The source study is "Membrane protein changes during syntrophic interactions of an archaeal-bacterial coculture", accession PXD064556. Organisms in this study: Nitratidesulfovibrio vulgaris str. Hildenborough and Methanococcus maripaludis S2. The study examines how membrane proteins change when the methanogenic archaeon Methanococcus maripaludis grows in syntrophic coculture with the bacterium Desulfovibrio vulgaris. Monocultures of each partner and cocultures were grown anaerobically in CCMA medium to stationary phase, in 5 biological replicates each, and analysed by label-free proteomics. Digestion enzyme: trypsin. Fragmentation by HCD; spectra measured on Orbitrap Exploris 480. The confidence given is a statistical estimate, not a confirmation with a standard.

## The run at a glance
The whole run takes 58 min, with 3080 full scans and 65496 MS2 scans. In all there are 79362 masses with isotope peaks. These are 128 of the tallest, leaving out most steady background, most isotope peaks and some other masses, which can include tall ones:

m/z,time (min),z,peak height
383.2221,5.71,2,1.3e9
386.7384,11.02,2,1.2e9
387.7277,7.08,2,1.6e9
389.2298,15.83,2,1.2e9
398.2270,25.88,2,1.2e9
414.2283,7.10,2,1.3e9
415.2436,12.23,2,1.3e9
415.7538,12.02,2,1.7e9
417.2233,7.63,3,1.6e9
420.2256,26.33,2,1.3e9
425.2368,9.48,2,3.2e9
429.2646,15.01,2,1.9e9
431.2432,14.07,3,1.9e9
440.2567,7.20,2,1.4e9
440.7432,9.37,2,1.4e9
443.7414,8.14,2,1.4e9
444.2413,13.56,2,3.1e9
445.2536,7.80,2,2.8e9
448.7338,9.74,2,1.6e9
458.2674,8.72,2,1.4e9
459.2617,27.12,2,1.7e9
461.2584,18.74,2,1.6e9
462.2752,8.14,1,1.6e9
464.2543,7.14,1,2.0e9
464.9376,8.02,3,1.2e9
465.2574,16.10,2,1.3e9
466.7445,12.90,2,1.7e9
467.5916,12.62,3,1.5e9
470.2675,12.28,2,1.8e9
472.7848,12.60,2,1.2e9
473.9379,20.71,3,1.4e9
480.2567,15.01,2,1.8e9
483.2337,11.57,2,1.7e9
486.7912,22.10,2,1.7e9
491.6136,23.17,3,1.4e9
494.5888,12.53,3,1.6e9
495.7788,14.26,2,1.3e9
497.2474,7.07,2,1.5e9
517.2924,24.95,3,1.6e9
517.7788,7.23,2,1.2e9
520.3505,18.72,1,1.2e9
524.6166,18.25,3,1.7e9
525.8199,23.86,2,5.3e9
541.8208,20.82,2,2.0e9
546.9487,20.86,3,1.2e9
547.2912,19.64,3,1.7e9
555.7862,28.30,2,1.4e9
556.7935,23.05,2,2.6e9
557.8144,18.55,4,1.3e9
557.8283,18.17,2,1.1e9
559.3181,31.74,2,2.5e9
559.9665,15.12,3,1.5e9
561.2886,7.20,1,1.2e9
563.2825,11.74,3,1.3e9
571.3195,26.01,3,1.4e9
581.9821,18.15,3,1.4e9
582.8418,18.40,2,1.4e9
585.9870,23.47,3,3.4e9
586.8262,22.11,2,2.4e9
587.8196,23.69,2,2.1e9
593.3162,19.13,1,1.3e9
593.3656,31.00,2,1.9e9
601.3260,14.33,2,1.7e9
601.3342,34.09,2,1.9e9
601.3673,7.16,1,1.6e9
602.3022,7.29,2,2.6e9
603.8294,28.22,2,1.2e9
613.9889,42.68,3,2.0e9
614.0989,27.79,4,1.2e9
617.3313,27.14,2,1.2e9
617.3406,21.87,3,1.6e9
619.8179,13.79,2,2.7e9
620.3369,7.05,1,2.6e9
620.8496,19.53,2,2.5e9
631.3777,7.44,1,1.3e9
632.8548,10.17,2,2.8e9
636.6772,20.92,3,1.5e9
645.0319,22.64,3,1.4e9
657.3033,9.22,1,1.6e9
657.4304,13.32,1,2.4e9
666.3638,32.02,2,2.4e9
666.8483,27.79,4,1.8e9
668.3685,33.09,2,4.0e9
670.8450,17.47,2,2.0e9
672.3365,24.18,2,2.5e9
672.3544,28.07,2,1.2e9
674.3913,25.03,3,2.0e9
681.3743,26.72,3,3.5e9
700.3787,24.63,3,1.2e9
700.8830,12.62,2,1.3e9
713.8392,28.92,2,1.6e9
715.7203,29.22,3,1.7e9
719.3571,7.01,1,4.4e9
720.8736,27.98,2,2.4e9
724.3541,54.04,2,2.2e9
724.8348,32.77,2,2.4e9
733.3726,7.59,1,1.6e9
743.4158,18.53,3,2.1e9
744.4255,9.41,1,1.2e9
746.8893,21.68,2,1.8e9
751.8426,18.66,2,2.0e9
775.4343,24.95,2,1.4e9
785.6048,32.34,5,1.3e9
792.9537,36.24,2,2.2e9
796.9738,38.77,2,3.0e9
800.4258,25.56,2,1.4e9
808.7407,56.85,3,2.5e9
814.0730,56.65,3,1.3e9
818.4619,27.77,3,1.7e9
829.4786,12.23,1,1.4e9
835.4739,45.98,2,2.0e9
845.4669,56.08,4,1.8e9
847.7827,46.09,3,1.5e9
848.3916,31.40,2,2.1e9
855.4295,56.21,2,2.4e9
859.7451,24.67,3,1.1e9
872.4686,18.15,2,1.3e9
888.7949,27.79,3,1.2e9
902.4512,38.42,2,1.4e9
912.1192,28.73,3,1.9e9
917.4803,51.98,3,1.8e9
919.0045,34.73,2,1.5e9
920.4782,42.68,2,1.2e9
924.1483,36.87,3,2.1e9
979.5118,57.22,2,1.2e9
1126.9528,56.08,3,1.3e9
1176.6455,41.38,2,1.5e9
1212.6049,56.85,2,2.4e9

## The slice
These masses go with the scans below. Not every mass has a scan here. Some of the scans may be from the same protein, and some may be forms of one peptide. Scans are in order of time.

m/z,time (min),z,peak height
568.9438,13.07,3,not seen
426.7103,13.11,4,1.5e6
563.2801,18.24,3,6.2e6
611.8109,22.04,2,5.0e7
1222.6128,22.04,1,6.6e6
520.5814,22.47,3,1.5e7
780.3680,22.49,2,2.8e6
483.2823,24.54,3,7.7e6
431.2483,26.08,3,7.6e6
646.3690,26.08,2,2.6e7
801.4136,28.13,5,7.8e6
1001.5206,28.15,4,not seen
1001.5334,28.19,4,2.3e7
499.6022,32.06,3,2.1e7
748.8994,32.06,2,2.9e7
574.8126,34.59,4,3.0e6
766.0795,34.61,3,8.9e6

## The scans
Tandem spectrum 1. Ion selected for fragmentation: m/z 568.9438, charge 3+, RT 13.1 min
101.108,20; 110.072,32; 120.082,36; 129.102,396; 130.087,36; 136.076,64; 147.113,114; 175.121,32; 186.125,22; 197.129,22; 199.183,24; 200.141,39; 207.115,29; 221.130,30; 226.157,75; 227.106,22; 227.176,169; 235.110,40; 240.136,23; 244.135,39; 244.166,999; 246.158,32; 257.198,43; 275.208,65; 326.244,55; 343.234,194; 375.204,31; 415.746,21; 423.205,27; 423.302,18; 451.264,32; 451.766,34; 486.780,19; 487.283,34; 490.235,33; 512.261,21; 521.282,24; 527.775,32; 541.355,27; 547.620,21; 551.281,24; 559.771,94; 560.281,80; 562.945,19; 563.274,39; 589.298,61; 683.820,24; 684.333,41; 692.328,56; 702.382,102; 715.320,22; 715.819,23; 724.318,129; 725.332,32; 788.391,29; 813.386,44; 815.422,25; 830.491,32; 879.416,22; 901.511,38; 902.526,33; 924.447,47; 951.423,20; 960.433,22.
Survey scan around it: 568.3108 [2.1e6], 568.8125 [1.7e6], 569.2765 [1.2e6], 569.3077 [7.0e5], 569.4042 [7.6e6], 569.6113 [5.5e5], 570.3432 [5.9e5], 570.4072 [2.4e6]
Putative IDs:
  KKPENFM(ox)EYMDKK at M+1, 98%
Source protein: Type 2 DNA topoisomerase 6 subunit B (top6B, Q6LYK2)
Peak identities: 101.108 [a1], 120.082 [immonium F], 129.102 [b2++], 130.087 [y1-NH3], 136.076 [immonium Y], 147.113 [y1], 257.198 [b2], 275.208 [y2], 521.282 [y4], 684.333 [y5], 715.320 [b11++], 715.819 [b11++ isotope], 724.318 [y11++], 813.386 [y6], 960.433 [y7]

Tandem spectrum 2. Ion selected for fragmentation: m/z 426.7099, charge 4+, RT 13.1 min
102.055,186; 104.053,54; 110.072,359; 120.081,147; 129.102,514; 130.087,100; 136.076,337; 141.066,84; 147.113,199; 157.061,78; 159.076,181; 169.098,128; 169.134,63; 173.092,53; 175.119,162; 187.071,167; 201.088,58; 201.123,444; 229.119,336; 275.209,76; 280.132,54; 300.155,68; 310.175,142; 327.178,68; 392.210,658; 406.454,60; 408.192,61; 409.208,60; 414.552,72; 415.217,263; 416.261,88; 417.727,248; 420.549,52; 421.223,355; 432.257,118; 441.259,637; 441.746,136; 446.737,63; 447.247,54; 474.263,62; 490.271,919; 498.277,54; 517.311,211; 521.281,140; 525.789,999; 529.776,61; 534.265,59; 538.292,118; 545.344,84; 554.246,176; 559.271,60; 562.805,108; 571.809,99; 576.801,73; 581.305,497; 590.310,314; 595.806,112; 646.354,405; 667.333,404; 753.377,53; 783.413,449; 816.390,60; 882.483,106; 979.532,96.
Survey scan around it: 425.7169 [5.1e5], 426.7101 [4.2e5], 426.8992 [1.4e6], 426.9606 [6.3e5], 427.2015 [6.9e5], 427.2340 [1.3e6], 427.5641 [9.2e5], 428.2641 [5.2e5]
Putative IDs:
  KKPENFM(ox)EYMDKK, 80%
  KKPENFMEYM(ox)DKK, 5%
Same sequence; the site is what is uncertain.
Source protein: Type 2 DNA topoisomerase 6 subunit B (top6B, Q6LYK2)
Peak identities, taking the likeliest candidate: 102.055 [immonium E], 104.053 [immonium M], 120.081 [immonium F], 129.102 [b2++], 130.087 [y1-NH3], 136.076 [immonium Y], 147.113 [y1], 275.209 [y2], 521.281 [y4], 554.246 [y8++]
Further peaks fit a co-eluting peptide: VEAPVHETAGLR (3+, m/z 426.90): 175.119 [y1], 229.119 [b2], 300.155 [b3], 416.261 [y4], 517.311 [y5], 646.354 [y6], 783.413 [y7], 882.483 [y8], 979.532 [y9]

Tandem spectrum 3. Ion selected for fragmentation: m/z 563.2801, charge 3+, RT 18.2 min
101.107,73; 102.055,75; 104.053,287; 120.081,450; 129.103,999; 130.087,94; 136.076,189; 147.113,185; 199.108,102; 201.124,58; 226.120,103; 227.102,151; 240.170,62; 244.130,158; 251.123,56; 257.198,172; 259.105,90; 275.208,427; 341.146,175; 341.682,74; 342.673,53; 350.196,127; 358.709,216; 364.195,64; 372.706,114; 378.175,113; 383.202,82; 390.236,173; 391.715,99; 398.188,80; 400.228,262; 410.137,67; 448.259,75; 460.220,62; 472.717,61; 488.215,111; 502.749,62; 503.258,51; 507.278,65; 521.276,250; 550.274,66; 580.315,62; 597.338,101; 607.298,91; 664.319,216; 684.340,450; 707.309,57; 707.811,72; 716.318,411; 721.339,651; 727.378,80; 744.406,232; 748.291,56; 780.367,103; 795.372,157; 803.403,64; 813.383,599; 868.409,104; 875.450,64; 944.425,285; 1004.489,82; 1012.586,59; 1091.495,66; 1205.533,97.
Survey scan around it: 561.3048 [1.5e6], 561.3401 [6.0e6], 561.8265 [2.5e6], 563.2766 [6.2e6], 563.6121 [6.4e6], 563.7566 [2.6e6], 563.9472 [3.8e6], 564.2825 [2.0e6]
Putative IDs:
  KKPENFMEYMDKK, 99%
Source protein: Type 2 DNA topoisomerase 6 subunit B (top6B, Q6LYK2)
Peak identities: 101.107 [a1], 102.055 [immonium E], 104.053 [immonium M], 120.081 [immonium F], 129.103 [b2++], 130.087 [y1-NH3], 136.076 [immonium Y], 147.113 [y1], 199.108 [internal PE-CO], 227.102 [internal PE], 240.170 [b2-NH3], 244.130 [internal DK], 257.198 [b2], 275.208 [y2], 341.146 [internal PEN], 342.673 [y5++], 364.195 [b6-NH3++], 372.706 [b6++], 390.236 [y3], 398.188 [y6-H2O++], 410.137 [internal YMD], 472.717 [y7++], 488.215 [internal PENF], 502.749 [b8++], 521.276 [y4], 580.315 [b5-NH3], 597.338 [b5], 684.340 [y5], 707.309 [b11++], 707.811 [y11-NH3++], 716.318 [y11++], 727.378 [b6-NH3], 744.406 [b6], 780.367 [y12++], 795.372 [y6-H2O], 813.383 [y6], 875.450 [b7], 944.425 [y7], 1004.489 [b8], 1091.495 [y8], 1205.533 [y9]

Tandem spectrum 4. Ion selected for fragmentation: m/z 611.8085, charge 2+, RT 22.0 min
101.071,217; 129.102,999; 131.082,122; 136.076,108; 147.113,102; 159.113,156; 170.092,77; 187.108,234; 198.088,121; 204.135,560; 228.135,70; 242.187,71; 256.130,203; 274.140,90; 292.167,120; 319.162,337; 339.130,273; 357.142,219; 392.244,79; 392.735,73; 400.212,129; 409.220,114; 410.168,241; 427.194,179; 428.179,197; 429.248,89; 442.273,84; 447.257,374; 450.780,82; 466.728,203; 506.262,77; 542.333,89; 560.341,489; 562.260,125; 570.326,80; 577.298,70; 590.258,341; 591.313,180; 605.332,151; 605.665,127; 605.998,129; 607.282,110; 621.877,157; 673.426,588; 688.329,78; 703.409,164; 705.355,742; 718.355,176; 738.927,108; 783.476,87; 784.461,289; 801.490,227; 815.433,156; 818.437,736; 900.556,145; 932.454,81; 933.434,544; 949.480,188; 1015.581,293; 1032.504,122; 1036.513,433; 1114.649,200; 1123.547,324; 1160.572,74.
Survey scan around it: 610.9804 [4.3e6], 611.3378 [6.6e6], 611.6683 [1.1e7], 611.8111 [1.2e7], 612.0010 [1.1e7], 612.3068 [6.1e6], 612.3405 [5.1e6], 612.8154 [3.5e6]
Putative IDs:
  VSSMLNSELSR, 99%
Source protein: Type 2 DNA topoisomerase 6 subunit B (top6B, Q6LYK2)
Peak identities: 159.113 [a2], 187.108 [b2], 256.130 [b3-H2O], 274.140 [b3], 466.728 [y8-NH3++], 591.313 [y5], 688.329 [y6-NH3], 705.355 [y6], 818.437 [y7], 932.454 [y8-NH3], 949.480 [y8], 1036.513 [y9], 1123.547 [y10]

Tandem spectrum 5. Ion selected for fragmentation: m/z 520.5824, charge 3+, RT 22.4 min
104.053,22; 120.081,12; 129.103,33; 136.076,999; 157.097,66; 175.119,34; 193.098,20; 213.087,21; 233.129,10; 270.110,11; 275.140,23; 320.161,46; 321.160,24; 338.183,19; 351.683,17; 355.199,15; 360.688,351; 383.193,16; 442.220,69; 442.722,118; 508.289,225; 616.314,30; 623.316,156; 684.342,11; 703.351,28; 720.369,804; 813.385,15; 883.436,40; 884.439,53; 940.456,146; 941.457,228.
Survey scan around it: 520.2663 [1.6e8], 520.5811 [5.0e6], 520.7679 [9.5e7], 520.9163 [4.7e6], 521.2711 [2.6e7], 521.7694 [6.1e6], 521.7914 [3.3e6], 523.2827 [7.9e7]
Compared with scan 3, this peptide measures about 128.09 Da lighter. Recurring here: scan 3's y5 and y6. Shifted by that mass: scan 3's b6 to 616.314 (b5 here).
Putative IDs:
  KPENFMEYMDKK, 90%
Source protein: Type 2 DNA topoisomerase 6 subunit B (top6B, Q6LYK2)
Peak identities: 104.053 [immonium M], 120.081 [immonium F], 129.103 [y1-H2O], 136.076 [immonium Y], 355.199 [b3], 616.314 [b5], 684.342 [y5], 813.385 [y6]
Further peaks fit a co-eluting peptide: VGYPDGLYR (2+, m/z 520.27): 157.097 [b2], 175.119 [y1], 320.161 [b3], 338.183 [y2], 508.289 [y4], 623.316 [y5], 720.369 [y6], 883.436 [y7], 940.456 [y8]

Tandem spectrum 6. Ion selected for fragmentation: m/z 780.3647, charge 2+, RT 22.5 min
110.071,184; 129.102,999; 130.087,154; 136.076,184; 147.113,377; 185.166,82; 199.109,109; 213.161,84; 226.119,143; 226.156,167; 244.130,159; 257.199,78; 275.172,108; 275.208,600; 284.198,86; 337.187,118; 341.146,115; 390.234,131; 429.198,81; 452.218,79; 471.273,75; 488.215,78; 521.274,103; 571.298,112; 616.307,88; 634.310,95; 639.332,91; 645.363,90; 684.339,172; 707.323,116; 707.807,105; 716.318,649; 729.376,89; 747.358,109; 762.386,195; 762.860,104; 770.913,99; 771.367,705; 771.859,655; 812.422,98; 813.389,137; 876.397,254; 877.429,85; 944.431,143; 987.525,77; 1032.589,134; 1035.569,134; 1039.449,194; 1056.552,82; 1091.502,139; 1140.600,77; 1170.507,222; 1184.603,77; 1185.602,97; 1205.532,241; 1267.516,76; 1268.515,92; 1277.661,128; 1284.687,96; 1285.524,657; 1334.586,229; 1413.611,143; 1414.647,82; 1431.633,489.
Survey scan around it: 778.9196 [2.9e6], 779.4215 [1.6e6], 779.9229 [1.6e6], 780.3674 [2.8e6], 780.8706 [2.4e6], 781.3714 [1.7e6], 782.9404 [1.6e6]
Same neutral mass as scan 5, at another charge and at about the same time. Shared peaks include scan 5's b5, y5 and y6.
Putative IDs:
  KPENFMEYMDKK, 99%
Source protein: Type 2 DNA topoisomerase 6 subunit B (top6B, Q6LYK2)
Peak identities: 129.102 [y1-H2O], 130.087 [y1-NH3], 136.076 [immonium Y], 147.113 [y1], 226.156 [b2], 244.130 [internal DK], 257.199 [y2-H2O], 275.208 [y2], 337.187 [b3-H2O], 341.146 [internal PEN], 390.234 [y3], 452.218 [b4-NH3], 488.215 [internal PENF], 521.274 [y4], 616.307 [b5], 684.339 [y5], 707.323 [b11++], 707.807 [y11-NH3++], 716.318 [y11++], 747.358 [b6], 771.367 [p-H2O++], 771.859 [p-NH3++], 813.389 [y6], 876.397 [b7], 944.431 [y7], 1039.449 [b8], 1091.502 [y8], 1170.507 [b9], 1205.532 [y9], 1267.516 [b10-H2O], 1268.515 [b10-NH3], 1285.524 [b10], 1334.586 [y10], 1413.611 [b11], 1431.633 [y11]

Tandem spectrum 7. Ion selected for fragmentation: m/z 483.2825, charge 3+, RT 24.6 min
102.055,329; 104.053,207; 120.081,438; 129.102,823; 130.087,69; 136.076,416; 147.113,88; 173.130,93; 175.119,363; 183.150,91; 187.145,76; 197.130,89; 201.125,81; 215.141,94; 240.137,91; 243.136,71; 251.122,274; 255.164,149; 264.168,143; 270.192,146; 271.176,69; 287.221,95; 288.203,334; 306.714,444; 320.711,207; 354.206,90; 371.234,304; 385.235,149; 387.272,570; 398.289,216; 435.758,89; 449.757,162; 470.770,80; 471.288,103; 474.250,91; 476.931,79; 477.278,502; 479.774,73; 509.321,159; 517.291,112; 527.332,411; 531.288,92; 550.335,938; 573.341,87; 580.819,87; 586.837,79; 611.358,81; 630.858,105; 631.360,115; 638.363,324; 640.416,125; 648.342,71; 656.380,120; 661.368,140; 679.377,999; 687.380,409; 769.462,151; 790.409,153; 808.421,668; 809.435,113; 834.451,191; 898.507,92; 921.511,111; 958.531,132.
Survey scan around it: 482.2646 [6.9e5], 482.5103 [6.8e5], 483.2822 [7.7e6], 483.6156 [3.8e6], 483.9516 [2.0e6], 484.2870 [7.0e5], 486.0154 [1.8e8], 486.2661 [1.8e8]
Putative IDs:
  RIKELEEYVLR, 99%
Source protein: Type 2 DNA topoisomerase 6 subunit B (top6B, Q6LYK2)
Peak identities: 102.055 [immonium E], 136.076 [immonium Y], 175.119 [y1], 215.141 [internal EL-CO], 243.136 [internal EL], 255.164 [b4-H2O++], 264.168 [b4++], 270.192 [b2], 271.176 [y2-NH3], 288.203 [y2], 320.711 [b5++], 385.235 [b6++], 387.272 [y3], 398.289 [b3], 449.757 [b7++], 477.278 [p-H2O+++], 509.321 [b4-H2O], 527.332 [b4], 531.288 [b8++], 550.335 [y4], 580.819 [b9++], 640.416 [b5], 661.368 [y5-H2O], 679.377 [y5], 769.462 [b6], 790.409 [y6-H2O], 808.421 [y6], 898.507 [b7], 921.511 [y7]

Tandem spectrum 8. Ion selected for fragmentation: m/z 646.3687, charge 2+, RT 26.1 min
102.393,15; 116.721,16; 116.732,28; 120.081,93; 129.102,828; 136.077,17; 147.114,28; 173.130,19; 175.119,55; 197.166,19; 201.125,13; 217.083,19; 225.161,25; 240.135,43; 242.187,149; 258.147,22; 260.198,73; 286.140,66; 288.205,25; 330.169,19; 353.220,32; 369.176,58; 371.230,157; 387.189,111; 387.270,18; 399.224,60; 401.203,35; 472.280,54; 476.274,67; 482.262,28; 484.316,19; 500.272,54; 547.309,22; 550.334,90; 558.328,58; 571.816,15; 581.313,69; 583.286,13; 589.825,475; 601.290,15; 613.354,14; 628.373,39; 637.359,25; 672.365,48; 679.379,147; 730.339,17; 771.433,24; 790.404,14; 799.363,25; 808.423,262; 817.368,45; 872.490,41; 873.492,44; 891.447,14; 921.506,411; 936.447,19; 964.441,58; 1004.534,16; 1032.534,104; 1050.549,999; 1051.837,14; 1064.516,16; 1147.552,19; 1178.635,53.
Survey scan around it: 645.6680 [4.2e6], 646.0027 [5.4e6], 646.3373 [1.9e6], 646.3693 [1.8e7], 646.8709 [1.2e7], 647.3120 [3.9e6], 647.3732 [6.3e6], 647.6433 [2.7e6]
Against scan 7, the neutral mass is about 156.10 Da lighter. Recurring here: scan 7's y1, y2, y3, y4, y5, y6 and y7. Shifted by that mass: scan 7's b3 to 242.187 (b2 here), b4 to 371.230 (b3 here), b5 to 484.316 (b4 here), b6 to 613.354 (b5 here).
Putative IDs:
  IKELEEYVLR, 99%
Source protein: Type 2 DNA topoisomerase 6 subunit B (top6B, Q6LYK2)
Peak identities: 136.077 [immonium Y], 175.119 [y1], 225.161 [b2-NH3], 240.135 [internal KE-H2O], 242.187 [b2], 258.147 [internal KE], 288.205 [y2], 353.220 [b3-H2O], 371.230 [b3], 387.270 [y3], 484.316 [b4], 500.272 [internal KELE], 550.334 [y4], 581.313 [y9-NH3++], 589.825 [y9++], 613.354 [b5], 637.359 [p-H2O++], 679.379 [y5], 790.404 [y6-H2O], 808.423 [y6], 921.506 [y7], 1004.534 [b8], 1032.534 [y8-H2O], 1050.549 [y8], 1178.635 [y9]
Further peaks fit a co-eluting peptide: TRIDDESFVTVNPSGGLK (3+, m/z 645.67): 147.114 [y1], 260.198 [y2], 558.328 [y6], 672.365 [y7], 730.339 [b6], 771.433 [y8], 817.368 [b7], 872.490 [y9], 964.441 [b8]

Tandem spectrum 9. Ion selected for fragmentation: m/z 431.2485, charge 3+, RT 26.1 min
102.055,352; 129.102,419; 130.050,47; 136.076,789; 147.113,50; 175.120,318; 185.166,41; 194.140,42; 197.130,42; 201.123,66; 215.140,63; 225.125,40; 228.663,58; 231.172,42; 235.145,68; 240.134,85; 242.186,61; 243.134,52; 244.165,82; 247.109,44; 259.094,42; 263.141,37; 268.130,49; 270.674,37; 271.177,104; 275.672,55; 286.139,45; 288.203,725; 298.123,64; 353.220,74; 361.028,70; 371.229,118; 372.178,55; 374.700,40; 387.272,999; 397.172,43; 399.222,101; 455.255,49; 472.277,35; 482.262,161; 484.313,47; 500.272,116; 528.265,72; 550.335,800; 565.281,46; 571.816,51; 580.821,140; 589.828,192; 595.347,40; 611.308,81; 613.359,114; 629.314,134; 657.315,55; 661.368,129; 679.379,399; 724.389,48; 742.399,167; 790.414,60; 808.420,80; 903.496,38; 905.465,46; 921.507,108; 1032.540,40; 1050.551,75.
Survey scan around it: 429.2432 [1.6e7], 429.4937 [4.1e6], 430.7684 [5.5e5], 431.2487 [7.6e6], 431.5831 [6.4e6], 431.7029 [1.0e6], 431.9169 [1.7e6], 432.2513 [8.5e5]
Same neutral mass as scan 8, in a different charge state and at about the same time. The peaks in common include scan 8's y2, y3, y4, y5, y6, y7, y8 and y9++.
Putative IDs:
  IKELEEYVLR, 99%
Source protein: Type 2 DNA topoisomerase 6 subunit B (top6B, Q6LYK2)
Peak identities: 102.055 [immonium E], 136.076 [immonium Y], 175.120 [y1], 194.140 [y3++], 215.140 [internal EL-CO], 225.125 [internal EL-H2O], 235.145 [internal YV-CO], 242.186 [b2], 243.134 [internal EL], 259.094 [internal EE], 263.141 [internal YV], 271.177 [y2-NH3], 275.672 [y4++], 288.203 [y2], 353.220 [b3-H2O], 371.229 [b3], 372.178 [internal ELE], 387.272 [y3], 484.313 [b4], 500.272 [internal KELE], 550.335 [y4], 580.821 [y9-H2O++], 589.828 [y9++], 595.347 [b5-H2O], 613.359 [b5], 661.368 [y5-H2O], 679.379 [y5], 724.389 [b6-H2O], 742.399 [b6], 790.414 [y6-H2O], 808.420 [y6], 903.496 [y7-H2O], 905.465 [b7], 921.507 [y7], 1032.540 [y8-H2O], 1050.551 [y8]

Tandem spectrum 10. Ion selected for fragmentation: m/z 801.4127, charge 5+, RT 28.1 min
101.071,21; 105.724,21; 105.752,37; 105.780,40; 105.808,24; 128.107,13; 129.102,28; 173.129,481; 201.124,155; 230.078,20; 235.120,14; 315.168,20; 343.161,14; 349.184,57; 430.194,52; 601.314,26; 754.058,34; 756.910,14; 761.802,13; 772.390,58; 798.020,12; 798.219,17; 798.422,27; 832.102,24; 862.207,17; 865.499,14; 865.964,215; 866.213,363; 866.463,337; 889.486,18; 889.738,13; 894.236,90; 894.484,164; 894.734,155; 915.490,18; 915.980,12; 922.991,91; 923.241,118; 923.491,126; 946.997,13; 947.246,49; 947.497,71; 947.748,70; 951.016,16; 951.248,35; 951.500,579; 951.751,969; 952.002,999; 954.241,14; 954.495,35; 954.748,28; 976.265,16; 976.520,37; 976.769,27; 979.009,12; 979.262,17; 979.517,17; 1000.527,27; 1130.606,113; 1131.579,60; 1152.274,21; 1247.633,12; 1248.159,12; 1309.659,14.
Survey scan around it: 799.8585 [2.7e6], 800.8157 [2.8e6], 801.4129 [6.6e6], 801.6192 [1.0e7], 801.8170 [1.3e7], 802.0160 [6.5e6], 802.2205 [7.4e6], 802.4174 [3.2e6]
Putative IDs:
  TVNDIPERPEVMKPHPYGLTTDELLHISRVTDSSR, 90%
Source protein: Type 2 DNA topoisomerase 6 subunit B (top6B, Q6LYK2)
Peak identities: 173.129 [a2], 201.124 [b2], 315.168 [b3], 343.161 [internal NDI], 349.184 [y3], 430.194 [b4], 754.058 [y20+++], 756.910 [y13++], 832.102 [y22+++], 951.500 [y25+++], 1000.527 [y18++], 1247.633 [y22++]

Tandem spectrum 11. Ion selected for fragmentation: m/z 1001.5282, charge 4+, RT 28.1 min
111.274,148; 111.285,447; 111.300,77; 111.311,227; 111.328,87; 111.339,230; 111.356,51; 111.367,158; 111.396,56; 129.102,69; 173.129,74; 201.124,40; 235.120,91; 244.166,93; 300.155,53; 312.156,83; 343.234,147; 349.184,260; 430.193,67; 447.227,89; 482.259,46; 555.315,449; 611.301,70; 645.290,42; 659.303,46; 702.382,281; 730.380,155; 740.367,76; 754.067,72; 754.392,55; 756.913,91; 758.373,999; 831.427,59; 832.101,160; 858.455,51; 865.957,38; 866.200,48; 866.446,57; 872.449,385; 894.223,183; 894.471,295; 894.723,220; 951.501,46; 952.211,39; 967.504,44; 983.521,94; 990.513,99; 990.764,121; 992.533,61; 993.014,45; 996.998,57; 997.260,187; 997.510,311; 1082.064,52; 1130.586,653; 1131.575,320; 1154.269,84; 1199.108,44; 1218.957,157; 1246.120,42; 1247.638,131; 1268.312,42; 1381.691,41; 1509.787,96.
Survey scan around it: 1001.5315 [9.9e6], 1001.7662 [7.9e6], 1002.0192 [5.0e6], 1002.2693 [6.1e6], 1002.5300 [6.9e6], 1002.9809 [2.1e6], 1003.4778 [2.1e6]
Same neutral mass as scan 10, at another charge and at about the same time. The peaks in common include scan 10's b2, b4, y3, y13++, y20+++, y22++, y22+++ and y25+++.
Putative IDs:
  TVNDIPERPEVMKPHPYGLTTDELLHISRVTDSSR, 90%
Source protein: Type 2 DNA topoisomerase 6 subunit B (top6B, Q6LYK2)
Peak identities: 173.129 [a2], 201.124 [b2], 349.184 [y3], 430.193 [b4], 754.067 [y20+++], 756.913 [y13++], 832.101 [y22+++], 872.449 [b15++], 951.501 [y25+++], 996.998 [p-H2O++++], 997.260 [p-NH3++++], 997.510 [p-NH3++++ isotope], 1082.064 [y19++], 1130.586 [y20++], 1154.269 [y30+++], 1199.108 [y21++], 1218.957 [b32+++], 1246.120 [b22++], 1247.638 [y22++], 1268.312 [y33+++], 1381.691 [b12], 1509.787 [b13]

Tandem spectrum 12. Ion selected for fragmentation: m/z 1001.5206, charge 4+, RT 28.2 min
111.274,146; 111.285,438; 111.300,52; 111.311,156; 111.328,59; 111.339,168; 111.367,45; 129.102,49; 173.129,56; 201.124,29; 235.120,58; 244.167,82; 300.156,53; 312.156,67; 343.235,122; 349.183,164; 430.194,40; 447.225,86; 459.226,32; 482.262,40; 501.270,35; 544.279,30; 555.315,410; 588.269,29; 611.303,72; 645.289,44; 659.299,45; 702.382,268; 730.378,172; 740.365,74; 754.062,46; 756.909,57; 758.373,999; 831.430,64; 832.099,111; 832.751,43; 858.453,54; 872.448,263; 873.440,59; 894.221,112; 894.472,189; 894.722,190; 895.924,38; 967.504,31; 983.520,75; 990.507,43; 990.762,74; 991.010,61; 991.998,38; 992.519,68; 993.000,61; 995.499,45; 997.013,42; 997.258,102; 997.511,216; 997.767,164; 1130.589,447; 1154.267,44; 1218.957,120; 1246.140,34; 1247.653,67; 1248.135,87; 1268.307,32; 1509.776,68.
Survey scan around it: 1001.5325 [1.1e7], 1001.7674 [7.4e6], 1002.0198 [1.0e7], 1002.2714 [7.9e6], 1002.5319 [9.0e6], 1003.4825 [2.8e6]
Same neutral mass as scan 10, in a different charge state and at about the same time. Recurring here: that scan's b2, b4, y3, y13++, y20+++, y22++ and y22+++.
Putative IDs:
  TVNDIPERPEVMKPHPYGLTTDELLHISRVTDSSR, 60%
  anything else, 40%
Source protein: Type 2 DNA topoisomerase 6 subunit B (top6B, Q6LYK2), if the peptide is right
Peak identities: 173.129 [a2], 201.124 [b2], 349.183 [y3], 430.194 [b4], 754.062 [y20+++], 756.909 [y13++], 832.099 [y22+++], 872.448 [b15++], 991.998 [y18-NH3++], 997.013 [p-H2O++++], 997.258 [p-NH3++++], 997.511 [p-NH3++++ isotope], 997.767 [p-NH3++++ 2nd isotope], 1130.589 [y20++], 1154.267 [y30+++], 1218.957 [b32+++], 1246.140 [b22++], 1247.653 [y22++], 1268.307 [y33+++], 1509.776 [b13]

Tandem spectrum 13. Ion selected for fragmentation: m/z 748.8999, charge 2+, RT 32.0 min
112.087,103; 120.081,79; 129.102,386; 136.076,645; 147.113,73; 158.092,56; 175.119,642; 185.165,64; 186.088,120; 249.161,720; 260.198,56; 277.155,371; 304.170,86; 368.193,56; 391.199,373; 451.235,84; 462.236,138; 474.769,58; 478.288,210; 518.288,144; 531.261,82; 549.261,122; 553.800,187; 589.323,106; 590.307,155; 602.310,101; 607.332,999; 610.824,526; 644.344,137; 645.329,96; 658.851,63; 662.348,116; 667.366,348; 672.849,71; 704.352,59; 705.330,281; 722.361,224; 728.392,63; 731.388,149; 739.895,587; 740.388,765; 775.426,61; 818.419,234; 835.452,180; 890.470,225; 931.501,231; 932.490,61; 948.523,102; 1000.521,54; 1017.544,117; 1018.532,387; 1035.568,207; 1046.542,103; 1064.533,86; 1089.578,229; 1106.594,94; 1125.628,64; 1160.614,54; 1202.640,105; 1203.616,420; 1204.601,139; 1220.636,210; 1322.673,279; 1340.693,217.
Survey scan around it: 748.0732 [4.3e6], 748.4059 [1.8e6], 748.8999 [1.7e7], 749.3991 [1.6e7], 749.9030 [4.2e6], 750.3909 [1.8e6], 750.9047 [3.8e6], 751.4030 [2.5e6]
Putative IDs:
  YLNASLLDEFRR, 99%
Source protein: Type 2 DNA topoisomerase 6 subunit B (top6B, Q6LYK2)
Peak identities: 112.087 [immonium R-NH3], 120.081 [immonium F], 136.076 [immonium Y], 158.092 [y1-NH3], 175.119 [y1], 186.088 [internal NA], 249.161 [a2], 277.155 [b2], 391.199 [b3], 462.236 [b4], 474.769 [y7++], 478.288 [y3], 518.288 [y8++], 531.261 [b5-H2O], 549.261 [b5], 553.800 [y9++], 589.323 [y4-H2O], 590.307 [y4-NH3], 602.310 [y10-NH3++], 607.332 [y4], 610.824 [y10++], 644.344 [b6-H2O], 645.329 [b6-NH3], 658.851 [y11-NH3++], 662.348 [b6], 667.366 [y11++], 704.352 [y5-H2O], 705.330 [y5-NH3], 722.361 [y5], 739.895 [p-H2O++], 740.388 [p-NH3++], 775.426 [b7], 818.419 [y6-NH3], 835.452 [y6], 890.470 [b8], 931.501 [y7-NH3], 948.523 [y7], 1017.544 [y8-H2O], 1018.532 [y8-NH3], 1035.568 [y8], 1089.578 [y9-NH3], 1106.594 [y9], 1202.640 [y10-H2O], 1203.616 [y10-NH3], 1220.636 [y10], 1322.673 [b11]

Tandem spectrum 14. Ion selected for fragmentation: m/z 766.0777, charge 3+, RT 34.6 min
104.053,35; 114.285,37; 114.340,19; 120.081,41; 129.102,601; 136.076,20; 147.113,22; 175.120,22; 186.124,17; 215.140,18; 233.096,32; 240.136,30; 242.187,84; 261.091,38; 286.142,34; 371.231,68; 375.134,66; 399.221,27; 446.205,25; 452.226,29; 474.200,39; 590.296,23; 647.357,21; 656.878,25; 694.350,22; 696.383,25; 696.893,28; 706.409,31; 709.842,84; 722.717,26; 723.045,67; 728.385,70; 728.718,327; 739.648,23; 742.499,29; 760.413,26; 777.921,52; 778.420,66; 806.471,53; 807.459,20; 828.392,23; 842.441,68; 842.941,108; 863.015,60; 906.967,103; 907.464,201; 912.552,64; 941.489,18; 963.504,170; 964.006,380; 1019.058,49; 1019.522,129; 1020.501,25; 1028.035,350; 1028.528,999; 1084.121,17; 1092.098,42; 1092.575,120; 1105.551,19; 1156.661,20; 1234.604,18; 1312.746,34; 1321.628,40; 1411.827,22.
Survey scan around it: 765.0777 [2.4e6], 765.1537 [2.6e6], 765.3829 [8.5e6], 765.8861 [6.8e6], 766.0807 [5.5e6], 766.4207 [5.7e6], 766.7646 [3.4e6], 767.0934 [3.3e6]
Compared with scan 9, the neutral mass is about 1004.49 Da heavier. The peaks in common include that scan's b2, b3 and y1. Moved by the same mass, divided by the ion's charge: that scan's y3++ to 696.383 (y11++ here), y4++ to 777.921 (y12++ here).
Putative IDs:
  IKELEEYVLRDTLLENYR, 99%
Source protein: Type 2 DNA topoisomerase 6 subunit B (top6B, Q6LYK2)
Peak identities: 136.076 [immonium Y], 175.120 [y1], 242.187 [b2], 371.231 [b3], 452.226 [y3], 694.350 [y5], 696.383 [y11++], 728.385 [y17+++], 760.413 [p-NH3+++], 777.921 [y12++], 778.420 [y12++ isotope], 842.441 [y13++], 842.941 [y13++ isotope], 906.967 [y14++], 907.464 [y14++ isotope], 963.504 [y15++], 964.006 [y15++ isotope], 1019.522 [y16-NH3++], 1028.035 [y16++]
Further peaks fit a co-eluting peptide: MENVVITVVGVDKPGIVAEVTK (3+, m/z 766.43): 147.113 [y1], 261.091 [b2], 375.134 [b3], 474.200 [b4], 1156.661 [y11], 1312.746 [y13], 1411.827 [y14]

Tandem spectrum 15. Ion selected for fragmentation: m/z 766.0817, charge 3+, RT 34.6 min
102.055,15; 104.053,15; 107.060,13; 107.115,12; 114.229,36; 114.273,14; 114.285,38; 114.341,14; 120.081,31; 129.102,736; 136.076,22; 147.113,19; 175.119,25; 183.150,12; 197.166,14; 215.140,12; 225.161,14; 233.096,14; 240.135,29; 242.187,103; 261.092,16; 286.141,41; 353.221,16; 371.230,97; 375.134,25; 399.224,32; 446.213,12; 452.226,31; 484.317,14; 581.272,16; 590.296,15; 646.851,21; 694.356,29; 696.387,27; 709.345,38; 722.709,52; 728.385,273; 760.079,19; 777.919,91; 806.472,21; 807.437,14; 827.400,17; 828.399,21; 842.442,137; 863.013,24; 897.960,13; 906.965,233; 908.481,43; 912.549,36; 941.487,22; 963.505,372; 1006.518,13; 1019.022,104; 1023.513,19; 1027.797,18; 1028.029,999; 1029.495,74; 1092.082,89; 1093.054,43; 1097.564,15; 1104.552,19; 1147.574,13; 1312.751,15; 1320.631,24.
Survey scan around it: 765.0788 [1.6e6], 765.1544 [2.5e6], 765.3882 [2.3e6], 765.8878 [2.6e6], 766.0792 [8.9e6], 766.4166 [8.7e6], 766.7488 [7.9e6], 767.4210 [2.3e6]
Same precursor as scan 14 and at about the same time. Recurring here: scan 14's y5, y11++, y12++, y13++, y14++, y15++, y16++ and y17+++.
Putative IDs:
  IKELEEYVLRDTLLENYR, 99%
Source protein: Type 2 DNA topoisomerase 6 subunit B (top6B, Q6LYK2)
Peak identities: 102.055 [immonium E], 136.076 [immonium Y], 175.119 [y1], 215.140 [internal TL], 225.161 [b2-NH3], 242.187 [b2], 353.221 [b3-H2O], 371.230 [b3], 452.226 [y3], 484.317 [b4], 581.272 [y4], 646.851 [y10++], 694.356 [y5], 696.387 [y11++], 728.385 [y17+++], 760.079 [p-H2O+++], 777.919 [y12++], 807.437 [y6], 842.442 [y13++], 897.960 [y14-H2O++], 906.965 [y14++], 908.481 [y7], 963.505 [y15++], 1019.022 [y16-H2O++], 1023.513 [y8], 1028.029 [y16++], 1092.082 [y17++]

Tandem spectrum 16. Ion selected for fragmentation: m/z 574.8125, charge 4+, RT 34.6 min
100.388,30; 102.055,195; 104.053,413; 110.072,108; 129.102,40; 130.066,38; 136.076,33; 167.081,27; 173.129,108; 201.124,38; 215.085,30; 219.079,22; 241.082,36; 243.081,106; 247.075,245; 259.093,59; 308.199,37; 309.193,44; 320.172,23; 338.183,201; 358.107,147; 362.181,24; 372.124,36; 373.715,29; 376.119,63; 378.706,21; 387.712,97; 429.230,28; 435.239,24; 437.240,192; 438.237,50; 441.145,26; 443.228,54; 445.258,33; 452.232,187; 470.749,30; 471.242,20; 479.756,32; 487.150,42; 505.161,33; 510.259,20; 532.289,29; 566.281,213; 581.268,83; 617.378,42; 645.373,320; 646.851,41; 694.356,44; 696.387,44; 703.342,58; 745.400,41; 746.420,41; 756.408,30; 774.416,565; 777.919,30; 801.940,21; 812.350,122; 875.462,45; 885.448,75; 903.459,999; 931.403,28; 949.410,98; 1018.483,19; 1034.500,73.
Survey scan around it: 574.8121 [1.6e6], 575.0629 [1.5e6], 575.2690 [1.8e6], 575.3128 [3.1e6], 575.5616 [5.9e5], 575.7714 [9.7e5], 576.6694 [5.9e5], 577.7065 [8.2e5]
The same neutral mass as scan 15, in a different charge state and at about the same time. Recurring here: that scan's y4, y5, y10++, y11++ and y12++.
Putative IDs:
  IKELEEYVLRDTLLENYR, 90%
Source protein: Type 2 DNA topoisomerase 6 subunit B (top6B, Q6LYK2)
Peak identities: 102.055 [immonium E], 136.076 [immonium Y], 320.172 [y2-H2O], 338.183 [y2], 581.268 [y4], 646.851 [y10++], 694.356 [y5], 696.387 [y11++], 745.400 [b12++], 777.919 [y12++], 801.940 [b13++]

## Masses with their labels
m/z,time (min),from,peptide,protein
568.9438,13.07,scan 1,KKPENFM(ox)EYMDKK at M+1,top6B
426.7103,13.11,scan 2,KKPENFM(ox)EYMDKK (site uncertain),top6B
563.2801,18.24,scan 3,KKPENFMEYMDKK,top6B
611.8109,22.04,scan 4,VSSMLNSELSR,top6B
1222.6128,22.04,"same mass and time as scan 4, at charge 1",VSSMLNSELSR,top6B
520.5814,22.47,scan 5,KPENFMEYMDKK,top6B
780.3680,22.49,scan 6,KPENFMEYMDKK,top6B
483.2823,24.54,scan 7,RIKELEEYVLR,top6B
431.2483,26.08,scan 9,IKELEEYVLR,top6B
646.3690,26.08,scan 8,IKELEEYVLR,top6B
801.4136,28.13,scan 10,TVNDIPERPEVMKPHPYGLTTDELLHISRVTDSSR,top6B
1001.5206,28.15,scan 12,TVNDIPERPEVMKPHPYGLTTDELLHISRVTDSSR (uncertain),"top6B, if the peptide is right"
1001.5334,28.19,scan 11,TVNDIPERPEVMKPHPYGLTTDELLHISRVTDSSR,top6B
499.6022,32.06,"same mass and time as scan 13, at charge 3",YLNASLLDEFRR,top6B
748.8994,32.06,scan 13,YLNASLLDEFRR,top6B
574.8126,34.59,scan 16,IKELEEYVLRDTLLENYR,top6B
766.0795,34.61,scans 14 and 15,IKELEEYVLRDTLLENYR,top6B

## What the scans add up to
- Scans 1, 2, 3, 4, 5, 6, 7, 8, 9, 10, 11, 13, 14, 15 and 16: 8 peptides of Type 2 DNA topoisomerase 6 subunit B (top6B, Q6LYK2). These scans cover residues 224-269, 274-292 and 373-397 of its 664 residues. Scan 12 may belong here too.